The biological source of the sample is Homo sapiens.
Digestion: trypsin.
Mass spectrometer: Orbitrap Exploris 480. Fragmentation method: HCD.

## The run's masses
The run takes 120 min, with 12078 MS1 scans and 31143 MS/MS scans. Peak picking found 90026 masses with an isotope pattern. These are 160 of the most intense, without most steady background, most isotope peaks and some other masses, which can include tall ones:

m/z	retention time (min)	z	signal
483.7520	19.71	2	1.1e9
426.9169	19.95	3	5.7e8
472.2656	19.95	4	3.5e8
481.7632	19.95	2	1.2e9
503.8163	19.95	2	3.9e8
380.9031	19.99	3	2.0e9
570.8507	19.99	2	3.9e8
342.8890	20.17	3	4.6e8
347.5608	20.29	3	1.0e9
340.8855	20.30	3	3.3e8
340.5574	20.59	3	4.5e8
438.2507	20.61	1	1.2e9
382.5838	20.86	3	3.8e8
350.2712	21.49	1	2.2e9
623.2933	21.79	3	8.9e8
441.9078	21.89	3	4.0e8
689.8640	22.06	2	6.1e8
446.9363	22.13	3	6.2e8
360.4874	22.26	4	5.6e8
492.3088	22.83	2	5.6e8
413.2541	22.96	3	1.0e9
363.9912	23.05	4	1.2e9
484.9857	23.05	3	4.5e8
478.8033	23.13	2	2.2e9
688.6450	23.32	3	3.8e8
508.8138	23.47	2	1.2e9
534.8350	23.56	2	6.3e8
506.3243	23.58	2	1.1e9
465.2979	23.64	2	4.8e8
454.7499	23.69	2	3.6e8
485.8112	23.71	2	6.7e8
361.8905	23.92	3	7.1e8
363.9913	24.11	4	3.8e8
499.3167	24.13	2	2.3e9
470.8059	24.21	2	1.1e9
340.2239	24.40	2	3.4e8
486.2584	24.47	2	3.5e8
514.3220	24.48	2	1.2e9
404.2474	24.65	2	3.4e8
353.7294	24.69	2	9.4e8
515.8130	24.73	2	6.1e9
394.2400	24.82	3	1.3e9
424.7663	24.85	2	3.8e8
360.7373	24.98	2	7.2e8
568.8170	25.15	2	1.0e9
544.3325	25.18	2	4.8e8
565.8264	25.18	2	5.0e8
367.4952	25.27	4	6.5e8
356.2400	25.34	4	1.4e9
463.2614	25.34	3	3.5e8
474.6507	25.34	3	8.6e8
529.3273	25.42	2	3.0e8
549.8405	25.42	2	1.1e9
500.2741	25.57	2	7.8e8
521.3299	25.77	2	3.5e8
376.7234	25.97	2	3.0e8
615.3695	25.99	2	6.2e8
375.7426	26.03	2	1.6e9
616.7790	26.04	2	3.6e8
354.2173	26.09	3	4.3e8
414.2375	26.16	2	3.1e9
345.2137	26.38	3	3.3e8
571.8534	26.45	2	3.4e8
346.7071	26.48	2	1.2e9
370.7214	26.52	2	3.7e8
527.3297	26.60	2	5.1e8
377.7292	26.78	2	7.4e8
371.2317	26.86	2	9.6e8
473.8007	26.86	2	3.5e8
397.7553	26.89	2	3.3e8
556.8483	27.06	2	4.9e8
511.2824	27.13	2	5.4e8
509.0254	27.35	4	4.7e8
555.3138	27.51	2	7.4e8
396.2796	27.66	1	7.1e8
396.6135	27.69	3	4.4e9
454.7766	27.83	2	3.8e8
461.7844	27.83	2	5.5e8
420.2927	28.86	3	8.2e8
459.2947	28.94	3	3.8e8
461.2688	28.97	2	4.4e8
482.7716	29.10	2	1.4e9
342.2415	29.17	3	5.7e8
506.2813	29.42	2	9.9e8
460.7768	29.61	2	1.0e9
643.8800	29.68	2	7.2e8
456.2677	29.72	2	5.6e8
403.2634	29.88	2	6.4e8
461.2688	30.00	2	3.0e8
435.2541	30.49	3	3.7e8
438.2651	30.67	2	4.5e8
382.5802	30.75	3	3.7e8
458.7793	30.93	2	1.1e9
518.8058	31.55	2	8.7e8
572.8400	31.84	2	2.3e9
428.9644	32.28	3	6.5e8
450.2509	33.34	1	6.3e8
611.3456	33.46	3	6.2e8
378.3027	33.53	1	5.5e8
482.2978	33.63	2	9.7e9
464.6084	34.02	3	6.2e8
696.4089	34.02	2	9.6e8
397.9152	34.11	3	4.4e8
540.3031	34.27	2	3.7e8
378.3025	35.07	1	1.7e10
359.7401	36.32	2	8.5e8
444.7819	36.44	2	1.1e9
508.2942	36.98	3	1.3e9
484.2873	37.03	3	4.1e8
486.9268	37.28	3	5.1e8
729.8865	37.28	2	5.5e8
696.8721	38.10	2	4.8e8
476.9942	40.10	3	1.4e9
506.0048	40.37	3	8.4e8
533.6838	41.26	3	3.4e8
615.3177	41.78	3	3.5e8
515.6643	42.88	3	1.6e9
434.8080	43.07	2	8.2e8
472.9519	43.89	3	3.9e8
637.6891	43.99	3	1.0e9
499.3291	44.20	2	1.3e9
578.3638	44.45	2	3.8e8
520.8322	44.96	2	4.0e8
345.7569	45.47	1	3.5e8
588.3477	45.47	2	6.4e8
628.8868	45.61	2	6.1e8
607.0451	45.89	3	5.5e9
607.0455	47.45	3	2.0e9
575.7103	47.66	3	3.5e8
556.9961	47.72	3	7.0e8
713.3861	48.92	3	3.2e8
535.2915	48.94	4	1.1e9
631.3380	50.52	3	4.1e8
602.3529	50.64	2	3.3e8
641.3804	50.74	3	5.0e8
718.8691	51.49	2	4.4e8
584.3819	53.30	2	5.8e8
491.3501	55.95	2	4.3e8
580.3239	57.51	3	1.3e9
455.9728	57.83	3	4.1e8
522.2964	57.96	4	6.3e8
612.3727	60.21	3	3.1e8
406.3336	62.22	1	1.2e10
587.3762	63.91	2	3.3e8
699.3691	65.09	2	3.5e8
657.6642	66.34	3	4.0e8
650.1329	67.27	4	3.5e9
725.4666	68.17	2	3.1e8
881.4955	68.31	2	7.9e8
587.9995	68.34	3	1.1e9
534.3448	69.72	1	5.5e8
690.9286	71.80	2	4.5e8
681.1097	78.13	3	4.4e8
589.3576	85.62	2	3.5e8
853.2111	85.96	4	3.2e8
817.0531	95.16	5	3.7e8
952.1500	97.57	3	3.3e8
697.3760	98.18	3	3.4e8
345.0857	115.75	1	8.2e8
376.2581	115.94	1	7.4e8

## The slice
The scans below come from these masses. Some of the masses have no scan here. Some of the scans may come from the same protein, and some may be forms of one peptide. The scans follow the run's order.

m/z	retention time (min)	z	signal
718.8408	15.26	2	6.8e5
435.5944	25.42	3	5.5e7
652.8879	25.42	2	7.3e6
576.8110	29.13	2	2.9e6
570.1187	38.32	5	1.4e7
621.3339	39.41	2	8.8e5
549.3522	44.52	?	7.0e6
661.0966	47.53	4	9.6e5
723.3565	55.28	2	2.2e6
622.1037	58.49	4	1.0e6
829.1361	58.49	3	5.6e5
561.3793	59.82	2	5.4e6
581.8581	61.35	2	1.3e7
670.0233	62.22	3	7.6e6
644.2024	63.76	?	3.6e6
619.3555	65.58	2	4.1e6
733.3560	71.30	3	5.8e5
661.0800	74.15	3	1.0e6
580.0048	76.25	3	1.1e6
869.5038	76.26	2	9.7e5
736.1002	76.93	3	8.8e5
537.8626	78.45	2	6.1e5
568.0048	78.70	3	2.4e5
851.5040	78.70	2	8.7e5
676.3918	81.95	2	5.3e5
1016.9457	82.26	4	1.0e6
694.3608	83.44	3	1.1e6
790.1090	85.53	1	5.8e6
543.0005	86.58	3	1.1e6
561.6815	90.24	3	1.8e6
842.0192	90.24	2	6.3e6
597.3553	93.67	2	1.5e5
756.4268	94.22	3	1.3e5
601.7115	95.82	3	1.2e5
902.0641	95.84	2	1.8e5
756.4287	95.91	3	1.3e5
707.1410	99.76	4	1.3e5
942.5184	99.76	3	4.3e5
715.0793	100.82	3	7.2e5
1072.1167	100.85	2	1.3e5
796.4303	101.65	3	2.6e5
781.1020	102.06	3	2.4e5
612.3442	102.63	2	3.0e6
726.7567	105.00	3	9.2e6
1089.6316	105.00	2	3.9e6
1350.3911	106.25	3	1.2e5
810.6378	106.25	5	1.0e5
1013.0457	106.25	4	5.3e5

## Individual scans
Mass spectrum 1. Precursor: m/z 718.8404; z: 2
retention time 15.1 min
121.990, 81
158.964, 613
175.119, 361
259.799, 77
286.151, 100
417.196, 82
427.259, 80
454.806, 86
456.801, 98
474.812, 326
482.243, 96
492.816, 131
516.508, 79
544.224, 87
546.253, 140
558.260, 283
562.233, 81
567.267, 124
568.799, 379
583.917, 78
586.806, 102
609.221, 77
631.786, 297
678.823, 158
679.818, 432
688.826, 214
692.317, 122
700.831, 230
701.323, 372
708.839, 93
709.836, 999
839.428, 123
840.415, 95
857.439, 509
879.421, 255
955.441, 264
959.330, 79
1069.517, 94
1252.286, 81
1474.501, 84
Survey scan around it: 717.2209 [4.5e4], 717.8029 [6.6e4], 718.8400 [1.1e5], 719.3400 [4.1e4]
Best candidate: unknown

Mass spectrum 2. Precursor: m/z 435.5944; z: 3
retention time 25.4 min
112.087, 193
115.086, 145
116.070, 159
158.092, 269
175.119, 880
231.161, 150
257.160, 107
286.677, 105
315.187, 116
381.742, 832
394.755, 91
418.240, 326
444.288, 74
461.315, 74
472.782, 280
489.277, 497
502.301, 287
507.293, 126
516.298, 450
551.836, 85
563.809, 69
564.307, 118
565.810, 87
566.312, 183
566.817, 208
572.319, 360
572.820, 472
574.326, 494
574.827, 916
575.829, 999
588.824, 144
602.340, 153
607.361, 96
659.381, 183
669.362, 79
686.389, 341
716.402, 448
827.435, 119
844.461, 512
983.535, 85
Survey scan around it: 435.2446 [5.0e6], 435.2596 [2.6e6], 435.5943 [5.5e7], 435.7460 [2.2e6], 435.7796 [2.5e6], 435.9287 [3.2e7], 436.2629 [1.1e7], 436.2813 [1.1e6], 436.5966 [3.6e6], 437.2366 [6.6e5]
Best candidate: (tmtpro)-RQGGLAGSVR, probability 99%
From: Caveolae-associated protein 3 (CAVIN3, Q969G5)
Fragment ions:
112.087 imm(R-NH3)
158.092 y1-NH3
175.119 y1
231.161 b1++
257.160 y2-NH3
286.677 b2-NH3++
315.187 b3-NH3++
418.240 y4
461.315 b1
472.782 b7++
489.277 y5
507.293 b8-H2O++
516.298 b8++
659.381 y7
686.389 b4-NH3
716.402 y8
827.435 y9-NH3
844.461 y9

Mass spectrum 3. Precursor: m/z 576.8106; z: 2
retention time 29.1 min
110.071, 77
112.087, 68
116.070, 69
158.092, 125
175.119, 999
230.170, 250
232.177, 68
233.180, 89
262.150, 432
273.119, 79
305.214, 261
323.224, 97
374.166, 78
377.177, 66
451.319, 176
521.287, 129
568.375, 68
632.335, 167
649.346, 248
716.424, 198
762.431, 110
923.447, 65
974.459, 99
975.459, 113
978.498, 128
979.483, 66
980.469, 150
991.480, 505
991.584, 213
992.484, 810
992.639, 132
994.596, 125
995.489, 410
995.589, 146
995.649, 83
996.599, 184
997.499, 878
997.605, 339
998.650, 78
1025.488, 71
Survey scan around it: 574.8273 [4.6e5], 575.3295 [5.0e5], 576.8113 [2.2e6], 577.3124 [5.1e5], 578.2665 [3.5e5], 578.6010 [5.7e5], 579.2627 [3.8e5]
Best candidate: (tmtpro)-SEQLTDR, probability 98%
From: Glycerol-3-phosphate dehydrogenase, mitochondrial (GPD2, P43304)
Fragment ions:
112.087 imm(R-NH3)
158.092 y1-NH3
175.119 y1
273.119 y2-NH3
305.214 intact tag
374.166 y3-NH3
521.287 b2
632.335 y5
649.346 b3
762.431 b4
978.498 b6

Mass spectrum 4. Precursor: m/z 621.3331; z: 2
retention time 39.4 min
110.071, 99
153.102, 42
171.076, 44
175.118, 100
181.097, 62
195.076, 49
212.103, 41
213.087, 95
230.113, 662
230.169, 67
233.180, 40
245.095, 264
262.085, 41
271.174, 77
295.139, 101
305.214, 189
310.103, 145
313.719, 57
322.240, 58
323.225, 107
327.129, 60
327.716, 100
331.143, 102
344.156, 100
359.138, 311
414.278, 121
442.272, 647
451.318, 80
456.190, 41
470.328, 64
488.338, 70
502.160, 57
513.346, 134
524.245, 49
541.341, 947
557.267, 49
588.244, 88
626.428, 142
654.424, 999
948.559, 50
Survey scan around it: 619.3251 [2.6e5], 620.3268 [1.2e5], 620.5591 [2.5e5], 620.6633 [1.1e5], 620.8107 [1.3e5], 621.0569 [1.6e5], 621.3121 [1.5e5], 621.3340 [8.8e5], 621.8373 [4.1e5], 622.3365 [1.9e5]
Best candidate: (tmtpro)-HVIPM(ox)NPN, probability 90%; else (tmtpro)-HVIP(ox)MNPN, probability 10%
Same sequence; the site is what is uncertain.
From: Plastin-2 (LCP1, P13796) (or a close relative)
Fragment ions (top candidate):
110.071 imm(H)
212.103 y2-H2O
213.087 y2-NH3
230.113 y2
245.095 int. PM(ox)
262.085 int. M(ox)N
305.214 intact tag
327.129 y3-NH3
344.156 y3
359.138 int. PM(ox)N
414.278 a1
442.272 b1
456.190 int. PM(ox)NP
513.346 a2
524.245 y5-CH4SO
541.341 b2
588.244 y5
626.428 a3
654.424 b3
948.559 b6-CH4SO

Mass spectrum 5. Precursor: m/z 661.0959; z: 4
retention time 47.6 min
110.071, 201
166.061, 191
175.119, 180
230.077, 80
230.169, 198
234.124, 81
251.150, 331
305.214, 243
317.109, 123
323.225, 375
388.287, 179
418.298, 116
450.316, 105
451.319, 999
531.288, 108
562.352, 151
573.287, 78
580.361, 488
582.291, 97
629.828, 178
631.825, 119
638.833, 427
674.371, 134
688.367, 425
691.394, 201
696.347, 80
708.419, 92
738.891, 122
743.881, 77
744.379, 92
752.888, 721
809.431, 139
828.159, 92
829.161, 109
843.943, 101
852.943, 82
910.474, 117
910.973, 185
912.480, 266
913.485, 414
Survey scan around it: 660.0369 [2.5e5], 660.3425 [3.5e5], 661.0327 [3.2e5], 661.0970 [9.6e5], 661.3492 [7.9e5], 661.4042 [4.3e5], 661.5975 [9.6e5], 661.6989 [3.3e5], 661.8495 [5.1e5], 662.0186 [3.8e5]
Best candidate: (tmtpro)-IHSGSFQSQVELSNDQEK(tmtpro), probability 99%
From: Apolipoprotein B-100 (APOB, P04114)
Fragment ions:
110.071 imm(H)
230.077 int. ND
305.214 intact tag
317.109 int. SND
418.298 b1
451.319 y1
531.288 b7++
562.352 y2-H2O
580.361 y2
629.828 b9-H2O++
638.833 b9++
688.367 b10++
691.394 y3-NH3
708.419 y3
743.881 b11-H2O++
744.379 b11-NH3++
752.888 b11++
809.431 b12++
843.943 b13-H2O++
852.943 b13++

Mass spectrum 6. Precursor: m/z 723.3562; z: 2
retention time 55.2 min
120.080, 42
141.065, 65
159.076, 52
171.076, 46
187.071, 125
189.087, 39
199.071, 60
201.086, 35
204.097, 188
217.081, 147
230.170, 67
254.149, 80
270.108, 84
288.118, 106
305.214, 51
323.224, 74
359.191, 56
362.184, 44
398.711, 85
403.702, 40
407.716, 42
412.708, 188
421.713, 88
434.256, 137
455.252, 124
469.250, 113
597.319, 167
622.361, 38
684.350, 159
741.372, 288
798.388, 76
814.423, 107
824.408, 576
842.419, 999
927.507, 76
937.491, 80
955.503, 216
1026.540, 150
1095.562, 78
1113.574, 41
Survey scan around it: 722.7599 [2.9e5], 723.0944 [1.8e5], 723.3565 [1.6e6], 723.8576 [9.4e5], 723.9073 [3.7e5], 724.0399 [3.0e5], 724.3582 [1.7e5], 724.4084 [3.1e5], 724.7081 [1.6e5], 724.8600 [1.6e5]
Best candidate: (tmtpro)-EYSGTIASEAN, probability 99%
From: Apolipoprotein B-100 (APOB, P04114)
Fragment ions:
141.065 int. GT-H2O
159.076 int. GT
187.071 y2-NH3
189.087 int. SE-CO
199.071 int. SE-H2O
201.086 int. EA
204.097 y2
217.081 int. SE
270.108 int. ASE-H2O
288.118 int. ASE
305.214 intact tag
359.191 int. SGTI
434.256 b1
597.319 b2
684.350 b3
741.372 b4
814.423 a5
824.408 b5-H2O
842.419 b5
927.507 a6
937.491 b6-H2O
955.503 b6
1026.540 b7
1095.562 b8-H2O
1113.574 b8

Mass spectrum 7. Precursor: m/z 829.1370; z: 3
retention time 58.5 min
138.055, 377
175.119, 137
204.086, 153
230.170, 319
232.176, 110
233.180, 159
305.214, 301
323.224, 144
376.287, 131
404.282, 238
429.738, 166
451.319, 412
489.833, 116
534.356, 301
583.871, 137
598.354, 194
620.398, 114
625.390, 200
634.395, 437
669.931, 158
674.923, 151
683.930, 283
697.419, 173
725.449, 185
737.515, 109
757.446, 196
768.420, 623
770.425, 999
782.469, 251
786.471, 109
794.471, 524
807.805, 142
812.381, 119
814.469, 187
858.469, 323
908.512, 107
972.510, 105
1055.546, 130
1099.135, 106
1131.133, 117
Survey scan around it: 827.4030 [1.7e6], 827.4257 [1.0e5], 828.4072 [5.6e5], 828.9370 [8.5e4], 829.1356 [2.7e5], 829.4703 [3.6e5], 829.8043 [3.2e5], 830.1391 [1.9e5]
Best candidate: (tmtpro)-K(tmtpro)LQSTTVM(ox)NPYM(ox)K(tmtpro), probability 99%
From: Apolipoprotein B-100 (APOB, P04114)
Fragment ions:
305.214 intact tag
429.738 y4++
451.319 y1
489.833 b3++
534.356 y2-CH4SO
583.871 b5++
598.354 y2
625.390 b6-H2O++
634.395 b6++
674.923 b7-H2O++
683.930 b7++
697.419 y3-CH4SO
737.515 b1
757.446 b8++
794.471 y4-CH4SO
807.805 p-CH4SO+++
814.469 b9++
858.469 y4
908.512 y5-CH4SO
972.510 y5
1055.546 y6-CH4SO

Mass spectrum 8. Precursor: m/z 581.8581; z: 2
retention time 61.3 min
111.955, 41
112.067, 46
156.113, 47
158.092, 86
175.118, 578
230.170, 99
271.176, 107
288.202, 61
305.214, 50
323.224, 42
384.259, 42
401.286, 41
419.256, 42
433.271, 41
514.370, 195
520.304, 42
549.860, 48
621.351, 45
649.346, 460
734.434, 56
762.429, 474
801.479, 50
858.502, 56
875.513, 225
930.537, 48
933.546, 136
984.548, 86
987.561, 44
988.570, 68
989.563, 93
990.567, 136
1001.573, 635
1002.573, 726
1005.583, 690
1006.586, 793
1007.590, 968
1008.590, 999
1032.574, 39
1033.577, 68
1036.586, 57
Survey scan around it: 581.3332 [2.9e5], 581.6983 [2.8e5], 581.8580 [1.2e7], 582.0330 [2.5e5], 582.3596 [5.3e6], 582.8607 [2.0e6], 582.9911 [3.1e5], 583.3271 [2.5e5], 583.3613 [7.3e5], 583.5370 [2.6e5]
Best candidate: (tmtpro)-GASEIILR, probability 99%
From: Plasma membrane calcium-transporting ATPase 4 (ATP2B4, P23634)
Fragment ions:
158.092 y1-NH3
175.118 y1
271.176 y2-NH3
288.202 y2
305.214 intact tag
384.259 y3-NH3
401.286 y3
433.271 b2
514.370 y4
520.304 b3
621.351 a4
649.346 b4
734.434 a5
762.429 b5
801.479 y7
875.513 b6

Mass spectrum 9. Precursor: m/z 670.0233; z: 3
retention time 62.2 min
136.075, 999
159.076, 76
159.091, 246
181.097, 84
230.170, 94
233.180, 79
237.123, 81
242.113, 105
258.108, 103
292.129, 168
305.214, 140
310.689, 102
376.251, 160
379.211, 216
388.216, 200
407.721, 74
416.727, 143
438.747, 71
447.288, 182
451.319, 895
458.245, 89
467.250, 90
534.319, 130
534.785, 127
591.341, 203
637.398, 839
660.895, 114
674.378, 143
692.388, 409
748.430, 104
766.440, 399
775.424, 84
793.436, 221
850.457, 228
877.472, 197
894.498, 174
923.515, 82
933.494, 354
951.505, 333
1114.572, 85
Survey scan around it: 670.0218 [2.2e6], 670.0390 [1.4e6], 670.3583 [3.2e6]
Best candidate: (tmtpro)-AASGTTGTYQEWK(tmtpro), probability 99%
From: Apolipoprotein B-100 (APOB, P04114)
Fragment ions:
136.075 imm(Y)
159.076 int. AS
159.091 imm(W)
258.108 int. QE
292.129 int. YQ
305.214 intact tag
310.689 y2-NH3++
376.251 b1
438.747 y4-H2O++
447.288 b2
451.319 y1
534.319 b3
591.341 b4
637.398 y2
674.378 b5-H2O
692.388 b5
748.430 y3-H2O
766.440 y3
775.424 b6-H2O
793.436 b6
850.457 b7
877.472 y4-NH3
894.498 y4
923.515 a8
933.494 b8-H2O
951.505 b8
1114.572 b9

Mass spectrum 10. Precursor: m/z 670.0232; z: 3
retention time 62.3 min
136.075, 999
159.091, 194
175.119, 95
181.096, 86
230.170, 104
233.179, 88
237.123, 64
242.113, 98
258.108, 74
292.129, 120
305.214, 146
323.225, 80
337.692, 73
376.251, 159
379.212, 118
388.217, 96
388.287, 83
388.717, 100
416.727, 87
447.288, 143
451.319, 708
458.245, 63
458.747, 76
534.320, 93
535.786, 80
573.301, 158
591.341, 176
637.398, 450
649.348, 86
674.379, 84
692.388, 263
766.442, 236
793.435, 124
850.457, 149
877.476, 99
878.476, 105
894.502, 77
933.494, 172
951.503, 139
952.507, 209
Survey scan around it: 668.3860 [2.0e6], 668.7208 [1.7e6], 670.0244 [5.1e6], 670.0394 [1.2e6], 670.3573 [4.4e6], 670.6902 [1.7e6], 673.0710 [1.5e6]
Same precursor as scan 9 and at about the same time. Shared peaks include that scan's b5, b6, b7, b8, y1, y2, y3 and y4.
Best candidate: (tmtpro)-AASGTTGTYQEWK(tmtpro), probability 99%
From: Apolipoprotein B-100 (APOB, P04114)
Fragment ions:
136.075 imm(Y)
159.091 imm(W)
258.108 int. QE
292.129 int. YQ
305.214 intact tag
376.251 b1
447.288 b2
451.319 y1
534.320 b3
591.341 b4
637.398 y2
674.379 b5-H2O
692.388 b5
766.442 y3
793.435 b6
850.457 b7
877.476 y4-NH3
878.476 y4-NH3 13C
894.502 y4
933.494 b8-H2O
951.503 b8

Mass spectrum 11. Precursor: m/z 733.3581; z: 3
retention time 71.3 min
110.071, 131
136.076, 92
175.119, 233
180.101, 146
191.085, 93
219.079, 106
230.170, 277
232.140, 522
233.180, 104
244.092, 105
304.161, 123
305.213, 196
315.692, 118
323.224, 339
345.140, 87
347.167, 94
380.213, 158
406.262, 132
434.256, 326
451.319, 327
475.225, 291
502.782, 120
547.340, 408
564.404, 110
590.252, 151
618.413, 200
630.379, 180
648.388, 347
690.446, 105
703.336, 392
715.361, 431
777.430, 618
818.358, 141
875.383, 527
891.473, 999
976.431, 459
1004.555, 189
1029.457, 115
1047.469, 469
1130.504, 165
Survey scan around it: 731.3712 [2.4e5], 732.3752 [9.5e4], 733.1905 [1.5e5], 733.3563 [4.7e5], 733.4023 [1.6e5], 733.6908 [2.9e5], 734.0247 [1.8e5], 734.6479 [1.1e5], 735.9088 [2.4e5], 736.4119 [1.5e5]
Best candidate: (tmtpro)-EITENLM(ox)ATGDLDQDGR, probability 99%
From: Plastin-2 (LCP1, P13796)
Fragment ions:
175.119 y1
191.085 int. M(ox)A-CO
219.079 int. M(ox)A
232.140 y2
244.092 int. EN
305.213 intact tag
345.140 int. TEN
347.167 y3
406.262 a1
434.256 b1
475.225 y4
547.340 b2
590.252 y5
630.379 b3-H2O
648.388 b3
703.336 y6
777.430 b4
818.358 y7
875.383 y8
891.473 b5
976.431 y9
1004.555 b6
1029.457 y10-H2O
1047.469 y10
1130.504 y11-CH4SO

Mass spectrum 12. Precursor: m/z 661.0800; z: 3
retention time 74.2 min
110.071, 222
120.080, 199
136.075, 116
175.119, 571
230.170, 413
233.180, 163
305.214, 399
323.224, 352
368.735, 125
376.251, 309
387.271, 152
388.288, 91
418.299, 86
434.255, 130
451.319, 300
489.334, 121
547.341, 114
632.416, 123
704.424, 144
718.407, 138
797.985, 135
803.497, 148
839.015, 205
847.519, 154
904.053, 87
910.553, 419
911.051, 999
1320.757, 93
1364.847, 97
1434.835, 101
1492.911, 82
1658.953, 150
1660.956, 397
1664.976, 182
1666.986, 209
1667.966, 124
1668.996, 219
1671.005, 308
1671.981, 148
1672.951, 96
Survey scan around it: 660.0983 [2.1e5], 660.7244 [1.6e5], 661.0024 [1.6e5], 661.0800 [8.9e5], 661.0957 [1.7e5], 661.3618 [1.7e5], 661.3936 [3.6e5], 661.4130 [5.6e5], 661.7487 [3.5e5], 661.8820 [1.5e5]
Best candidate: no confident match

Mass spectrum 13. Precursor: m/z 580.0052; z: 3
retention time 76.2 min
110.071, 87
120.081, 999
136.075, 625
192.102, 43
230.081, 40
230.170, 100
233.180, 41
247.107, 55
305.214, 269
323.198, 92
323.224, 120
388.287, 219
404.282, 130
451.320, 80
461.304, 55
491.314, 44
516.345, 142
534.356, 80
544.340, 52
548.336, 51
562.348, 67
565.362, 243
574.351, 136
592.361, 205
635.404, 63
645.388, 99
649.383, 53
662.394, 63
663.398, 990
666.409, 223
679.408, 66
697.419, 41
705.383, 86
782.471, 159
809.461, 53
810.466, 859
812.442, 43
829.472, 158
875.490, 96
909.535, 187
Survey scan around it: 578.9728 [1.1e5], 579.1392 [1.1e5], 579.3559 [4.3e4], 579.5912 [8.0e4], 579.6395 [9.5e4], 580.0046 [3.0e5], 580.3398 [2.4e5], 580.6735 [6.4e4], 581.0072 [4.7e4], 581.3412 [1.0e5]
Best candidate: (tmtpro)-VSTAFVYTK(tmtpro)N, probability 99%
From: Apolipoprotein B-100 (APOB, P04114)
Fragment ions:
120.081 imm(F)
136.075 imm(Y)
305.214 intact tag
404.282 b1
491.314 b2
516.345 int. TK(tmtpro)-H2O
534.356 int. TK(tmtpro)
548.336 y2-NH3
565.362 y2
574.351 b3-H2O
592.361 b3
635.404 a4
645.388 b4-H2O
649.383 y3-NH3
663.398 b4
666.409 y3
679.408 int. YTK(tmtpro)-H2O
697.419 int. YTK(tmtpro)
782.471 a5
810.466 b5
812.442 y4-NH3
829.472 y4
909.535 b6

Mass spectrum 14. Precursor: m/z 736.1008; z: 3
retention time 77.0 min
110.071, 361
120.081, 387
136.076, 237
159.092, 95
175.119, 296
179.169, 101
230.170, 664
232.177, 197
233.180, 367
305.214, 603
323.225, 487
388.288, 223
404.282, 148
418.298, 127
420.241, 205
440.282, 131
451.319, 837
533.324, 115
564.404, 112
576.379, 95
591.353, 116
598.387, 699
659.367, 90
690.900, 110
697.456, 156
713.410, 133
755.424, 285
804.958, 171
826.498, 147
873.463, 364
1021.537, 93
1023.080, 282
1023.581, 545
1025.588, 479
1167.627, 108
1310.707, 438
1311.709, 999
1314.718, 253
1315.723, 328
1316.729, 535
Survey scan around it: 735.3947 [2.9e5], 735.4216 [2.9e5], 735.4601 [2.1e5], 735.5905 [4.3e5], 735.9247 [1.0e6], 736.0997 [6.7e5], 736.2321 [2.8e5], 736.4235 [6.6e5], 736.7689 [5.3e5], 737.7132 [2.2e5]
Best candidate: (tmtpro)-DLSK(tmtpro)EAQEVFK(tmtpro), probability 99%
From: Apolipoprotein B-100 (APOB, P04114)
Fragment ions:
120.081 imm(F)
305.214 intact tag
420.241 b1
451.319 y1
533.324 b2
591.353 b5++
598.387 y2
690.900 b7++
697.456 y3
755.424 b8++
804.958 b9++
826.498 y4
1025.588 y6

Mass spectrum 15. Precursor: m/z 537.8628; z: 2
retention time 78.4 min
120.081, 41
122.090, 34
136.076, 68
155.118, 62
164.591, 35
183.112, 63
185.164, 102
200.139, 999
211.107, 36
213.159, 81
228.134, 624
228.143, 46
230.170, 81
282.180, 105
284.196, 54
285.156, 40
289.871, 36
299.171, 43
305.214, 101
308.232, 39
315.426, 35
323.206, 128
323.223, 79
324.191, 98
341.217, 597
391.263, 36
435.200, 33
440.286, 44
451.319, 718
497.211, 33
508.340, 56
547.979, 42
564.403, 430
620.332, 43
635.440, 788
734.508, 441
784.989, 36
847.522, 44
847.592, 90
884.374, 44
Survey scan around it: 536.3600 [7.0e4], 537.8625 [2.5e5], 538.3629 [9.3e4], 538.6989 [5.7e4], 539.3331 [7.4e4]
Best candidate: NLLVALK(tmtpro), probability 98%
From: Apolipoprotein B-100 (APOB, P04114)
Fragment ions:
185.164 int. LV-CO
200.139 a2
211.107 b2-NH3
213.159 int. LV
228.134 b2
284.196 int. LVA
305.214 intact tag
323.206 b3-H2O
324.191 b3-NH3
341.217 b3
440.286 b4
451.319 y1
564.403 y2
635.440 y3
734.508 y4
847.592 y5

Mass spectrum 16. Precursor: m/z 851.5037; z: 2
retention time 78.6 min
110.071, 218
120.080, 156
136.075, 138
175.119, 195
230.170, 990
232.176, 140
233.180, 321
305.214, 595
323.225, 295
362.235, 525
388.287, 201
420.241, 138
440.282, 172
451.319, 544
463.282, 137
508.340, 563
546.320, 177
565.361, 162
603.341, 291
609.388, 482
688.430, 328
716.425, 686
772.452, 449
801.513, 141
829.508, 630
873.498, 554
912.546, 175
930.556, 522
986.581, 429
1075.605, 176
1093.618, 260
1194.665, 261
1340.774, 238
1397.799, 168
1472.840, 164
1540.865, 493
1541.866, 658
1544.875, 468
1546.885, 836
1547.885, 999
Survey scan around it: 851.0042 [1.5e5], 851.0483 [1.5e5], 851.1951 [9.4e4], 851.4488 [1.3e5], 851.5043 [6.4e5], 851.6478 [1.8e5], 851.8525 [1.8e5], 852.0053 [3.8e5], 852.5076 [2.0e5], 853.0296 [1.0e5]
Best candidate: (tmtpro)-GPSGLLTYTGK(tmtpro), probability 99%
From: NADH-cytochrome b5 reductase 1 (CYB5R1, Q9UHQ9)
Fragment ions:
136.075 imm(Y)
305.214 intact tag
362.235 b1
451.319 y1
508.340 y2
546.320 b3
603.341 b4
609.388 y3
688.430 a5
716.425 b5
772.452 y4
801.513 a6
829.508 b6
873.498 y5
912.546 b7-H2O
930.556 b7
986.581 y6
1075.605 b8-H2O
1093.618 b8
1194.665 b9
1340.774 y10

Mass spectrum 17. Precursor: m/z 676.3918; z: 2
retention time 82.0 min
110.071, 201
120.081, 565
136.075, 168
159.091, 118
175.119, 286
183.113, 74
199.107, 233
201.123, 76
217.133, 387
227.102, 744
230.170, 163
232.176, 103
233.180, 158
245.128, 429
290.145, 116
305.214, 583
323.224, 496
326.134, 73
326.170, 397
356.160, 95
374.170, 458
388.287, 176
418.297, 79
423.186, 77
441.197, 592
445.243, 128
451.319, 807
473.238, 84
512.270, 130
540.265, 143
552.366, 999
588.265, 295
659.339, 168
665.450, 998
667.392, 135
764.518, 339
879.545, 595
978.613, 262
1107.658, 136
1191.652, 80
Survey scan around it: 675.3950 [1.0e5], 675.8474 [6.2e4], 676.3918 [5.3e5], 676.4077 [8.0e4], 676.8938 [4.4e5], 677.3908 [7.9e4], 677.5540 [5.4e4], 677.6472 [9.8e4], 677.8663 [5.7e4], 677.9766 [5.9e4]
Best candidate: FPEVDVLTK(tmtpro), probability 99%
From: Apolipoprotein B-100 (APOB, P04114)
Fragment ions:
120.081 imm(F)
199.107 int. PE-CO
217.133 a2
227.102 int. PE
245.128 b2
305.214 intact tag
326.170 int. PEV
356.160 b3-H2O
374.170 b3
441.197 int. PEVD
445.243 a4
451.319 y1
473.238 b4
540.265 int. PEVDV
552.366 y2
588.265 b5
665.450 y3
667.392 p-H2O++
764.518 y4
879.545 y5
978.613 y6
1107.658 y7

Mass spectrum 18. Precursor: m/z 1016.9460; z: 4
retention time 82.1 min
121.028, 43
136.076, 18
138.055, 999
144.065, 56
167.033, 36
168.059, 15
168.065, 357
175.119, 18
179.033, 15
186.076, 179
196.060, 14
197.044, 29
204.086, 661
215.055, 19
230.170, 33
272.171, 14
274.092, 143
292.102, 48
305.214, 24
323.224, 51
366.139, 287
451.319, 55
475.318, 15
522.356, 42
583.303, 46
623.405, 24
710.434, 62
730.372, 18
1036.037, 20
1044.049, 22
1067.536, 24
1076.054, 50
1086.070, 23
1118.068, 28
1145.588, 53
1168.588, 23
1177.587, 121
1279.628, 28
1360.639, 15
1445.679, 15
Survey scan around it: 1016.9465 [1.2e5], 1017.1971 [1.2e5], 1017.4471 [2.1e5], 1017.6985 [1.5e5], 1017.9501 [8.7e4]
Best candidate: (tmtpro)-YDFN(HexNAc4Hex5NeuAc1)SSM(ox)LYSTAK(tmtpro), probability 90%
From: Apolipoprotein B-100 (APOB, P04114)
Fragment ions:
136.076 imm(Y)
138.055 oxonium HexNAc fragment
144.065 oxonium HexNAc fragment
168.065 oxonium HexNAc-2H2O
186.076 oxonium HexNAc-H2O
204.086 oxonium HexNAc
274.092 oxonium NeuAc-H2O
292.102 oxonium NeuAc
305.214 intact tag
366.139 oxonium HexHexNAc
451.319 y1
522.356 y2
583.303 b2
623.405 y3
710.434 y4
730.372 b3
1076.054 Y0++
1177.587 Y1++

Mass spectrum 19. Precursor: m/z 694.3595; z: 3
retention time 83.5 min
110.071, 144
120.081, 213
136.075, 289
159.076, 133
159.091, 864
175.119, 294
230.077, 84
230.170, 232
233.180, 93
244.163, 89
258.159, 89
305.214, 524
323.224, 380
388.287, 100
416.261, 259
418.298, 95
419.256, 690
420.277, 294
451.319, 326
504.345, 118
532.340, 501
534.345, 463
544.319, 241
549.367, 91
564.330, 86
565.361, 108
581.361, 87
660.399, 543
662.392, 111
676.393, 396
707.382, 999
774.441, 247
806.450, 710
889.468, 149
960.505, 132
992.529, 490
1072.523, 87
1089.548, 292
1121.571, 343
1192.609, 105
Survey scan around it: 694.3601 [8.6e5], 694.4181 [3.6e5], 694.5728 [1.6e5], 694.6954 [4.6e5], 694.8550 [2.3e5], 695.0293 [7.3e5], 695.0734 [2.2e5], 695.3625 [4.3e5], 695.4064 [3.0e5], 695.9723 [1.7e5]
Best candidate: (tmtpro)-NLQNN(deam)AEWVYQGAIR, probability 98%
From: Apolipoprotein B-100 (APOB, P04114)
Fragment ions:
136.075 imm(Y)
159.091 imm(W)
175.119 y1
230.077 int. NN(deam)
305.214 intact tag
416.261 y4
419.256 b1
504.345 a2
532.340 b2
544.319 y5
660.399 b3
707.382 y6
774.441 b4
806.450 y7
889.468 b5
960.505 b6
992.529 y8
1072.523 b7-NH3
1089.548 b7
1121.571 y9
1192.609 y10

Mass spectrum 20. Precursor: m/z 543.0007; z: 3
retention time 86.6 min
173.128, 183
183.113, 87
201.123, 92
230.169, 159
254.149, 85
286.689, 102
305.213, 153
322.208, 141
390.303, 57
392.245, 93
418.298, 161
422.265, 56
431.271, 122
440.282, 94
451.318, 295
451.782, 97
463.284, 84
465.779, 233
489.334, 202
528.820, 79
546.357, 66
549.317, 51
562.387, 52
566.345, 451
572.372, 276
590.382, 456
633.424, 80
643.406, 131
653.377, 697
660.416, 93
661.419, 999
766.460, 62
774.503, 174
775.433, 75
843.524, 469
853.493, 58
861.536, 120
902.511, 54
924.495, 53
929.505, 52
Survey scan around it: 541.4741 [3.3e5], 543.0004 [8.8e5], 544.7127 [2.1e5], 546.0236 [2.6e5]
Best candidate: (tmtpro)-LATALSLSN(deam)K(tmtpro), probability 99%
From: Apolipoprotein B-100 (APOB, P04114)
Fragment ions:
173.128 int. LS-CO
183.113 int. LS-H2O
201.123 int. LS
305.213 intact tag
390.303 a1
418.298 b1
451.318 y1
489.334 b2
549.317 y2-NH3
562.387 a3
566.345 y2
572.372 b3-H2O
590.382 b3
633.424 a4
643.406 b4-H2O
653.377 y3
661.419 b4
766.460 y4
774.503 b5
843.524 b6-H2O
853.493 y5
861.536 b6

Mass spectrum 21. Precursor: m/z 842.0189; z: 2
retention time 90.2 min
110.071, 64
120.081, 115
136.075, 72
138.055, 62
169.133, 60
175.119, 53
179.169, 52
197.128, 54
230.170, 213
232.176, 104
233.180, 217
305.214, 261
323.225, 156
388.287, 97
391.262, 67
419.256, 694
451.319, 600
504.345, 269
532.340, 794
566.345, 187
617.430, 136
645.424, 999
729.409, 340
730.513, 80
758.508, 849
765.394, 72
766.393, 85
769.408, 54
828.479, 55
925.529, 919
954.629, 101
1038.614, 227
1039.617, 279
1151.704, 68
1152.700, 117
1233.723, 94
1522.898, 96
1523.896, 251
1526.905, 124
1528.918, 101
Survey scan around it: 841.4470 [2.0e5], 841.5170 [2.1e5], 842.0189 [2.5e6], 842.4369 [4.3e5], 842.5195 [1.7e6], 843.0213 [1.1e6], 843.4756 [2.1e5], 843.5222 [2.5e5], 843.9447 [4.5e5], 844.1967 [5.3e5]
Best candidate: (tmtpro)-NIILPVYDK(tmtpro), probability 99%
From: Apolipoprotein B-100 (APOB, P04114)
Fragment ions:
136.075 imm(Y)
169.133 int. PV-CO
197.128 int. PV
305.214 intact tag
391.262 a1
419.256 b1
451.319 y1
504.345 a2
532.340 b2
566.345 y2
617.430 a3
645.424 b3
729.409 y3
730.513 a4
758.508 b4
828.479 y4
925.529 y5
954.629 b6
1038.614 y6
1039.617 y6 13C
1151.704 y7

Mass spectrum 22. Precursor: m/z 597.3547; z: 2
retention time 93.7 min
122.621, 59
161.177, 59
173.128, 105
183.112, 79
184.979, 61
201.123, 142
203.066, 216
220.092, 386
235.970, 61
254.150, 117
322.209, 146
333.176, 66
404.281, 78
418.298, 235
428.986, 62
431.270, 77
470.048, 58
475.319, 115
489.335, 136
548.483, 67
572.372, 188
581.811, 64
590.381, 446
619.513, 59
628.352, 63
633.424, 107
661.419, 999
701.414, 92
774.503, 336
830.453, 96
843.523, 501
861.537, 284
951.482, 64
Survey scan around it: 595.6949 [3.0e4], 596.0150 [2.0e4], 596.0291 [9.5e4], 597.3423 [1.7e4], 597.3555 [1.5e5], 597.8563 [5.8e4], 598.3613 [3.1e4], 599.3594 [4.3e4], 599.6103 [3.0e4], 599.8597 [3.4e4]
Against scan 20, the neutral mass is about 433.29 Da lighter. Shared peaks include that scan's b1, b2, b3, b4, b5 and b6. Shifted by that mass: scan 20's y3 to 220.092 (y2 here), y4 to 333.176 (y3 here).
Best candidate: (tmtpro)-LATALSLSN, probability 99%
From: Apolipoprotein B-100 (APOB, P04114)
Fragment ions:
173.128 int. LS-CO
183.112 int. LS-H2O
201.123 int. LS
203.066 y2-NH3
220.092 y2
333.176 y3
418.298 b1
489.335 b2
572.372 b3-H2O
590.381 b3
633.424 a4
661.419 b4
774.503 b5
843.523 b6-H2O
861.537 b6

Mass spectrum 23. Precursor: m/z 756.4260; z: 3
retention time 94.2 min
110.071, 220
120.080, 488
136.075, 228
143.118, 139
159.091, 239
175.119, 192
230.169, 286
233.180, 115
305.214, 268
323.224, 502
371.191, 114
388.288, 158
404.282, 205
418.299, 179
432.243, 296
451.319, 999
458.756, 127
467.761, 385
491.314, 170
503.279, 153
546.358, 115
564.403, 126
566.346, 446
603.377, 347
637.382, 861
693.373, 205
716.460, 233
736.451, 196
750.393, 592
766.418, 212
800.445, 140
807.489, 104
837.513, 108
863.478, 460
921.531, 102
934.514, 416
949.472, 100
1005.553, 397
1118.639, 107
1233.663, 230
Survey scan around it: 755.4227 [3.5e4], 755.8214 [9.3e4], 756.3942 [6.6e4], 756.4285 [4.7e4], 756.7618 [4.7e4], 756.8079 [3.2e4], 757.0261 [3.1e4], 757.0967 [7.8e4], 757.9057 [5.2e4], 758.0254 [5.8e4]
Best candidate: (tmtpro)-SVSDGIAALDLNAVAN(deam)K(tmtpro), probability 99%
From: Apolipoprotein B-100 (APOB, P04114)
Fragment ions:
305.214 intact tag
371.191 int. AALD
451.319 y1
491.314 b2
566.346 y2
637.382 y3
693.373 b4
736.451 y4
750.393 b5
807.489 y5
863.478 b6
921.531 y6
934.514 b7
1005.553 b8
1118.639 b9
1233.663 b10

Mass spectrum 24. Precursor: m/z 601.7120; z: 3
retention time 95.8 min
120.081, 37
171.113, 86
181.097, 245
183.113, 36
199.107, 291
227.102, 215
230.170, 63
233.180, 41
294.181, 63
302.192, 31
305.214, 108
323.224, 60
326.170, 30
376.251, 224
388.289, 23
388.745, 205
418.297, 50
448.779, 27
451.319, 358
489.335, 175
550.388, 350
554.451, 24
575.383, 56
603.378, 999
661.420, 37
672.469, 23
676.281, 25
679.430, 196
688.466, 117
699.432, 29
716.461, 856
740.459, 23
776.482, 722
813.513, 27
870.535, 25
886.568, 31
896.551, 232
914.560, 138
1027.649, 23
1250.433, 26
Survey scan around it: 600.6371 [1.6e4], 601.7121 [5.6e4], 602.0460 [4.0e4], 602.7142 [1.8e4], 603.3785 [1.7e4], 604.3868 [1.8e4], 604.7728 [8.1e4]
Best candidate: (tmtpro)-ALNLPTLPEVK(tmtpro), probability 99%
From: Apolipoprotein B-100 (APOB, P04114)
Fragment ions:
171.113 int. PT-CO
181.097 int. PT-H2O
199.107 int. PT
227.102 int. PE
305.214 intact tag
326.170 int. PEV
376.251 b1
388.745 y4++
451.319 y1
489.335 b2
550.388 y2
575.383 a3
603.378 b3
661.420 y3-H2O
679.430 y3
688.466 a4
699.432 b4-NH3
716.461 b4
776.482 y4
813.513 b5
886.568 a6
896.551 b6-H2O
914.560 b6
1027.649 b7

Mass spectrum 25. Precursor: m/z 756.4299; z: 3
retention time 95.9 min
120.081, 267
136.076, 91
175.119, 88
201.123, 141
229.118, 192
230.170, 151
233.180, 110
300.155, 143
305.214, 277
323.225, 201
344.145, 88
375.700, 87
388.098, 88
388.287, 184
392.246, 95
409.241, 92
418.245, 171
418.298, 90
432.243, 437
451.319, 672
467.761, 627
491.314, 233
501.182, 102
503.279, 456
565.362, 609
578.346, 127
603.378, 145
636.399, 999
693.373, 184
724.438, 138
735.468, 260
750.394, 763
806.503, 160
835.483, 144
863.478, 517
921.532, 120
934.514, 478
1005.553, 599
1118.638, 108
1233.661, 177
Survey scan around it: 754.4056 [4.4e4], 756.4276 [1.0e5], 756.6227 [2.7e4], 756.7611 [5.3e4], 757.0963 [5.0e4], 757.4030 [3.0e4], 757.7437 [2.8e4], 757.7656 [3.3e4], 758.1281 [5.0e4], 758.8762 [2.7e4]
The same precursor as scan 23, but 2 min later. A modification may sit on another residue here, which would move the fragments between the two sites. Shared peaks include that scan's b5, b6, b7, b8, b9, b10, y1 and y6.
Best candidate: (tmtpro)-SVSDGIAALDLN(deam)AVANK(tmtpro), probability 98%
From: Apolipoprotein B-100 (APOB, P04114)
Fragment ions:
201.123 int. LD-CO
229.118 int. LD
300.155 int. ALD
305.214 intact tag
344.145 int. DLN(deam)
392.246 b1
451.319 y1
491.314 b2
565.362 y2
578.346 b3
636.399 y3
693.373 b4
735.468 y4
750.394 b5
806.503 y5
835.483 a6
863.478 b6
921.532 y6
934.514 b7
1005.553 b8
1118.638 b9
1233.661 b10

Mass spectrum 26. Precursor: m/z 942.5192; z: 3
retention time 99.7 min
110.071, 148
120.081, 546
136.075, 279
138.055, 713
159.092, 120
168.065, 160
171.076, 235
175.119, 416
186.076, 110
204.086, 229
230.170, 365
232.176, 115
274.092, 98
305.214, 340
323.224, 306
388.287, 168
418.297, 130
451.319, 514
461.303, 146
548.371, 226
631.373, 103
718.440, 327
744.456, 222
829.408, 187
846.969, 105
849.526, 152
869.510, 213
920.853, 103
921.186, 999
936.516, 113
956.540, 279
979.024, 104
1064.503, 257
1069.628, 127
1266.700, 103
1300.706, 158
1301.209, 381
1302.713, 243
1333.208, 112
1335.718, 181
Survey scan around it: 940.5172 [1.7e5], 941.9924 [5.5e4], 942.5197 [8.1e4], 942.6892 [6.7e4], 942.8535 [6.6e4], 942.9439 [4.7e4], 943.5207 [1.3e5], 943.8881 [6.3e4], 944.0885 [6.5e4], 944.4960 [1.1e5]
Best candidate: (tmtpro)-EGESLEDLM(ox)K(tmtpro)LSPEELLLR, probability 90%
From: Plastin-2 (LCP1, P13796)
Fragment ions:
175.119 y1
305.214 intact tag
869.510 y7
921.186 p-CH4SO+++
936.516 p-H2O+++
956.540 y8
979.024 b12++
1064.503 b7
1069.628 y9

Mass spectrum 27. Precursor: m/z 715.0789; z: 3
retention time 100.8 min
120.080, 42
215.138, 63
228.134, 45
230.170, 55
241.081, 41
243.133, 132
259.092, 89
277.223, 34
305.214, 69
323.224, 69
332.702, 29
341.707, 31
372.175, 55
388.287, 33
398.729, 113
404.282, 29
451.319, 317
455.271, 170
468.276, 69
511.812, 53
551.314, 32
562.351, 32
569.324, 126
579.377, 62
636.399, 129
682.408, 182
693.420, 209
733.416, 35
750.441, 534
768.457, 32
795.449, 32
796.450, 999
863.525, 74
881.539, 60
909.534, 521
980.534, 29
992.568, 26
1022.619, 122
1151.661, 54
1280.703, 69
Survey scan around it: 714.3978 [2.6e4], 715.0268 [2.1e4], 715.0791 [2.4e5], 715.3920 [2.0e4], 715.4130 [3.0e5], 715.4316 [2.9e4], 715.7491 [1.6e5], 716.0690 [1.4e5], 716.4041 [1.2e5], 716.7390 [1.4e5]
Best candidate: (tmtpro)-YTLNILEEIGGGQK(tmtpro), probability 99%
From: Plastin-2 (LCP1, P13796)
Fragment ions:
215.138 int. TL
228.134 int. LN
241.081 int. EE-H2O
243.133 int. LE
259.092 int. EE
305.214 intact tag
372.175 int. LEE
451.319 y1
468.276 b1
551.314 b2-H2O
562.351 y2-NH3
569.324 b2
579.377 y2
636.399 y3
682.408 b3
693.420 y4
733.416 y5-NH3
750.441 y5
768.457 a4
796.450 b4
863.525 y6
881.539 a5
909.534 b5
992.568 y7
1022.619 b6
1151.661 b7
1280.703 b8

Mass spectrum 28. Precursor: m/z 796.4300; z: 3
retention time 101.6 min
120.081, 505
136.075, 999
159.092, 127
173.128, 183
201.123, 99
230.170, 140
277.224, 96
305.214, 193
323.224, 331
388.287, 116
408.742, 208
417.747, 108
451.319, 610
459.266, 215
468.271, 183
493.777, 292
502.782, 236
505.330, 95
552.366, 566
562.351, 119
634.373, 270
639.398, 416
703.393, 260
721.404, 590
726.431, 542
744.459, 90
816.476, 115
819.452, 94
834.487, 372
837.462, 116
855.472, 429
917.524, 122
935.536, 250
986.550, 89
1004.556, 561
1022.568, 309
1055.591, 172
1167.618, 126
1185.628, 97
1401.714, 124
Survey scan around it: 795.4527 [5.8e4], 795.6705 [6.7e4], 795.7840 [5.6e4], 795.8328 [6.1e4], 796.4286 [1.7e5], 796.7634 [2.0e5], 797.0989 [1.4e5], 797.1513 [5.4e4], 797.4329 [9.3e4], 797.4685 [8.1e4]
Best candidate: (tmtpro)-SLESLTSYFSIESSTK(tmtpro), probability 99%
From: Apolipoprotein B-100 (APOB, P04114)
Fragment ions:
120.081 imm(F)
136.075 imm(Y)
173.128 int. SL-CO
201.123 int. SL
305.214 intact tag
451.319 y1
505.330 b2
552.366 y2
634.373 b3
639.398 y3
703.393 b4-H2O
721.404 b4
726.431 y4
816.476 b5-H2O
834.487 b5
837.462 y5-H2O
855.472 y5
917.524 b6-H2O
935.536 b6
1004.556 b7-H2O
1022.568 b7
1055.591 y7
1167.618 b8-H2O
1185.628 b8
1401.714 b10-H2O

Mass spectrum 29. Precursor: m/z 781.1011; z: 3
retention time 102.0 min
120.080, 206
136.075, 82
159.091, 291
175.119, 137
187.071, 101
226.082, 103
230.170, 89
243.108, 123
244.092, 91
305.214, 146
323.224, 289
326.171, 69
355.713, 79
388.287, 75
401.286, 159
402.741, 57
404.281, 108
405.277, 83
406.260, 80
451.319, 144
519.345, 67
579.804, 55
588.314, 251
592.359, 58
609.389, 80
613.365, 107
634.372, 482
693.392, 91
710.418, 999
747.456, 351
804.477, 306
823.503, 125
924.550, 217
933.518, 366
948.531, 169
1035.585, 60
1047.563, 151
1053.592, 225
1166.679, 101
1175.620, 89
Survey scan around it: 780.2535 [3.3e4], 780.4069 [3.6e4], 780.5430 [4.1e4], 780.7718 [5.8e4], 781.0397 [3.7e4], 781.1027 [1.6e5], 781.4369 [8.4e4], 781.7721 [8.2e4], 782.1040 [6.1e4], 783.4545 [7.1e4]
Best candidate: (tmtpro)-TLDLGENQLETLPPDLLR, probability 99%
From: Leucine-rich alpha-2-glycoprotein (LRG1, P02750)
Fragment ions:
175.119 y1
187.071 int. GE
226.082 int. EN-H2O
243.108 int. NQ
244.092 int. EN
305.214 intact tag
326.171 int. PDL
355.713 y6++
401.286 y3
406.260 b1
519.345 b2
613.365 y5
634.372 b3
693.392 y6-NH3
710.418 y6
747.456 b4
804.477 b5
823.503 y7
924.550 y8
933.518 b6
1035.585 y9-H2O
1047.563 b7
1053.592 y9
1166.679 y10
1175.620 b8

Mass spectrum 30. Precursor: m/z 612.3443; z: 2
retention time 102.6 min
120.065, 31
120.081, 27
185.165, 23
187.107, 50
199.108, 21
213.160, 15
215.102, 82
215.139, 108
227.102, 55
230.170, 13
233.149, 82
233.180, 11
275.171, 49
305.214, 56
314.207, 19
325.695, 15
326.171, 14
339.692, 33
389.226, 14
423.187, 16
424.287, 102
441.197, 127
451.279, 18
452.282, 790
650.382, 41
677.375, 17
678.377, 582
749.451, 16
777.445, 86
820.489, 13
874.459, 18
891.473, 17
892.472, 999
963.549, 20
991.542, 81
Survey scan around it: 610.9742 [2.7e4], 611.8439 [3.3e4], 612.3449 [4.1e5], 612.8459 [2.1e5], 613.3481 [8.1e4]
Best candidate: (tmtpro)-FPEVDVLT, probability 99%
From: Apolipoprotein B-100 (APOB, P04114)
Fragment ions:
120.065 y1
120.081 imm(F)
185.165 int. VL-CO
187.107 int. VD-CO
199.108 int. PE-CO
213.160 int. VL
215.102 int. VD
215.139 y2-H2O
227.102 int. PE
233.149 y2
305.214 intact tag
314.207 y3-H2O
326.171 int. PEV
424.287 a1
441.197 int. PEVD
452.282 b1
650.382 a3
678.377 b3
749.451 a4
777.445 b4
874.459 b5-H2O
892.472 b5
963.549 a6
991.542 b6

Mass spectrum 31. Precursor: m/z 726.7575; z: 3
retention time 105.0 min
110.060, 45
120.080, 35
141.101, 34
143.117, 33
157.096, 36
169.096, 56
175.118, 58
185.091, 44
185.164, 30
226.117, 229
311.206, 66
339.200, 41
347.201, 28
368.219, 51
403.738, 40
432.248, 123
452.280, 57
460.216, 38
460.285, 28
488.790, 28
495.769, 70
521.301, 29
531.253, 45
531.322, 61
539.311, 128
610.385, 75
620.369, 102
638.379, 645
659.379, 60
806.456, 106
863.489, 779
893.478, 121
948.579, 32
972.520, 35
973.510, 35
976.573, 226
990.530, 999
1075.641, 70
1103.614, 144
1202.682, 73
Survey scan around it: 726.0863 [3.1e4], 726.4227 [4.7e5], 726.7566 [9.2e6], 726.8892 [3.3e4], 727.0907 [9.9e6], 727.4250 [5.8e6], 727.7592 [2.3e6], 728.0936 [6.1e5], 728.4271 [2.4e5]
Best candidate: (tmtpro)-FSVPAGIVIPSFQALTAR, probability 99%
From: Apolipoprotein B-100 (APOB, P04114)
Fragment ions:
120.080 imm(F)
141.101 int. PA-CO
157.096 int. PS-CO
169.096 int. PA
175.118 y1
185.091 int. PS
226.117 int. PAG
339.200 int. PAGI
347.201 y3
452.280 b1
460.216 int. PSFQ
460.285 y4
495.769 y9++
521.301 b2-H2O
531.253 int. PSFQA
531.322 y5
539.311 b2
610.385 a3
620.369 b3-H2O
638.379 b3
659.379 y6
863.489 b6
893.478 y8
948.579 a7
972.520 y9-H2O
973.510 y9-NH3
976.573 b7
990.530 y9
1075.641 b8
1103.614 y10
1202.682 y11

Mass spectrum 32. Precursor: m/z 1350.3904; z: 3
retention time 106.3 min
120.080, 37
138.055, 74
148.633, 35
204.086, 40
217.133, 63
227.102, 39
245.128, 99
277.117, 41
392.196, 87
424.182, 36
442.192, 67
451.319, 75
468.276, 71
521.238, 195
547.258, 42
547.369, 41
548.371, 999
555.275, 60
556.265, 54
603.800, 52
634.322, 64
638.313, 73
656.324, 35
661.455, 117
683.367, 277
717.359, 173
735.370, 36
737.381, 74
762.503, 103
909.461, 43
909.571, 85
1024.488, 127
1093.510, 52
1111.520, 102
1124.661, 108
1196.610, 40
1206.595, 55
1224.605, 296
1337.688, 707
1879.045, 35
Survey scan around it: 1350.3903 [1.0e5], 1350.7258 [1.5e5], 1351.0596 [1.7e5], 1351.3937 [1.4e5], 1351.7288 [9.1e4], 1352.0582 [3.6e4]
Best candidate: (tmtpro)-YSQPEDSLIPFFEITVPESQLTVSQFTLPK(tmtpro), probability 90%
From: Apolipoprotein B-100 (APOB, P04114)
Fragment ions:
120.080 imm(F)
217.133 int. PF-CO
227.102 int. PE
245.128 int. PF
277.117 int. FE
392.196 int. PFF
424.182 int. FFE
442.192 int. SQPE
451.319 y1
468.276 b1
521.238 int. PFFE
548.371 y2
555.275 int. PESQL
634.322 int. PFFEI
656.324 int. PESQLT
661.455 y3
683.367 b3
735.370 int. PFFEIT
762.503 y4
909.461 b5
909.571 y5
1024.488 b6
1093.510 b7-H2O
1111.520 b7
1124.661 y7
1196.610 a8
1206.595 b8-H2O
1224.605 b8
1337.688 b9
1879.045 y14

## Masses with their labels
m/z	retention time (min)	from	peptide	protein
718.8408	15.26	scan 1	unassigned	-
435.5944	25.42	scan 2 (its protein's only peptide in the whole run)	(tmtpro)-RQGGLAGSVR	CAVIN3 (rests on one peptide)
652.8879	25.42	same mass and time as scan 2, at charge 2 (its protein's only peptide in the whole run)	(tmtpro)-RQGGLAGSVR	CAVIN3 (rests on one peptide)
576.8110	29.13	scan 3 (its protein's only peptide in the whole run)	(tmtpro)-SEQLTDR	GPD2 (rests on one peptide)
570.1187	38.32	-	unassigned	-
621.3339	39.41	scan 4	(tmtpro)-HVIPM(ox)NPN (site uncertain)	LCP1 (or a close relative)
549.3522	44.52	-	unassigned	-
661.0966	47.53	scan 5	(tmtpro)-IHSGSFQSQVELSNDQEK(tmtpro)	APOB
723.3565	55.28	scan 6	(tmtpro)-EYSGTIASEAN	APOB
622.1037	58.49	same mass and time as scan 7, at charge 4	(tmtpro)-K(tmtpro)LQSTTVM(ox)NPYM(ox)K(tmtpro)	APOB
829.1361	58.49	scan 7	(tmtpro)-K(tmtpro)LQSTTVM(ox)NPYM(ox)K(tmtpro)	APOB
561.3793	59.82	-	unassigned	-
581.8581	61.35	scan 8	(tmtpro)-GASEIILR	ATP2B4
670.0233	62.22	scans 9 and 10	(tmtpro)-AASGTTGTYQEWK(tmtpro)	APOB
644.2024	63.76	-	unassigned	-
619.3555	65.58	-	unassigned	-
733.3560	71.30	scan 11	(tmtpro)-EITENLM(ox)ATGDLDQDGR	LCP1
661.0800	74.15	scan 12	unassigned	-
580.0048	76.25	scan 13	(tmtpro)-VSTAFVYTK(tmtpro)N	APOB
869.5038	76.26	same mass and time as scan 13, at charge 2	(tmtpro)-VSTAFVYTK(tmtpro)N	APOB
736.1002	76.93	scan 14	(tmtpro)-DLSK(tmtpro)EAQEVFK(tmtpro)	APOB
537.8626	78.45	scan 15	NLLVALK(tmtpro)	APOB
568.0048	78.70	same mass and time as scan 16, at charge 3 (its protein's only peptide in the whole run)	(tmtpro)-GPSGLLTYTGK(tmtpro)	CYB5R1 (rests on one peptide)
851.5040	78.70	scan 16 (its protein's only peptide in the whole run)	(tmtpro)-GPSGLLTYTGK(tmtpro)	CYB5R1 (rests on one peptide)
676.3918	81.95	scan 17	FPEVDVLTK(tmtpro)	APOB
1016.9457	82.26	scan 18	(tmtpro)-YDFN(HexNAc4Hex5NeuAc1)SSM(ox)LYSTAK(tmtpro)	APOB
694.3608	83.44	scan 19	(tmtpro)-NLQNN(deam)AEWVYQGAIR	APOB
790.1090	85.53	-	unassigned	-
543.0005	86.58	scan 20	(tmtpro)-LATALSLSN(deam)K(tmtpro)	APOB
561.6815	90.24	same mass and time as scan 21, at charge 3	(tmtpro)-NIILPVYDK(tmtpro)	APOB
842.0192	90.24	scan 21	(tmtpro)-NIILPVYDK(tmtpro)	APOB
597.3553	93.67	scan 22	(tmtpro)-LATALSLSN	APOB
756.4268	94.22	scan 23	(tmtpro)-SVSDGIAALDLNAVAN(deam)K(tmtpro)	APOB
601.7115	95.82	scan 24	(tmtpro)-ALNLPTLPEVK(tmtpro)	APOB
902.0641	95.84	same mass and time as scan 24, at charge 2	(tmtpro)-ALNLPTLPEVK(tmtpro)	APOB
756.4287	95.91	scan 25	(tmtpro)-SVSDGIAALDLN(deam)AVANK(tmtpro)	APOB
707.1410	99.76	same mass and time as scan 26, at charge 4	(tmtpro)-EGESLEDLM(ox)K(tmtpro)LSPEELLLR	LCP1
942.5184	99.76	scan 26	(tmtpro)-EGESLEDLM(ox)K(tmtpro)LSPEELLLR	LCP1
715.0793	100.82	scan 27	(tmtpro)-YTLNILEEIGGGQK(tmtpro)	LCP1
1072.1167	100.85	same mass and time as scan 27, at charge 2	(tmtpro)-YTLNILEEIGGGQK(tmtpro)	LCP1
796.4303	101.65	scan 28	(tmtpro)-SLESLTSYFSIESSTK(tmtpro)	APOB
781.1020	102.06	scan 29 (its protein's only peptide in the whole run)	(tmtpro)-TLDLGENQLETLPPDLLR	LRG1 (rests on one peptide)
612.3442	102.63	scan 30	(tmtpro)-FPEVDVLT	APOB
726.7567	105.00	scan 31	(tmtpro)-FSVPAGIVIPSFQALTAR	APOB
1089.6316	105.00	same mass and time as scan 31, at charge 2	(tmtpro)-FSVPAGIVIPSFQALTAR	APOB
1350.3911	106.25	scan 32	(tmtpro)-YSQPEDSLIPFFEITVPESQLTVSQFTLPK(tmtpro)	APOB
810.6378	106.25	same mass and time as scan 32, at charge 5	(tmtpro)-YSQPEDSLIPFFEITVPESQLTVSQFTLPK(tmtpro)	APOB
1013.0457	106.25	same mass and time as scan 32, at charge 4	(tmtpro)-YSQPEDSLIPFFEITVPESQLTVSQFTLPK(tmtpro)	APOB

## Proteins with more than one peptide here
- Scans 4, 11, 26 and 27: 4 peptides of Plastin-2 (LCP1, P13796). These scans cover residues 52-68, 142-149, 254-272 and 502-515 of its 627 residues. 1 of the peptides could also come from a close relative.
- Scans 5, 6, 7, 9, 10, 13, 14, 15, 17, 18, 19, 20, 21, 22, 23, 24, 25, 28, 30, 31 and 32: 19 peptides of Apolipoprotein B-100 (APOB, P04114). These scans cover residues 3395-3404, 3462-3474, 3482-3497, 3508-3518, 3639-3656, 3674-3682, 3704-3713, 3780-3846, 3869-3886, 4107-4121, 4133-4145, 4275-4285, 4413-4419 and 4541-4553 of its 4563 residues.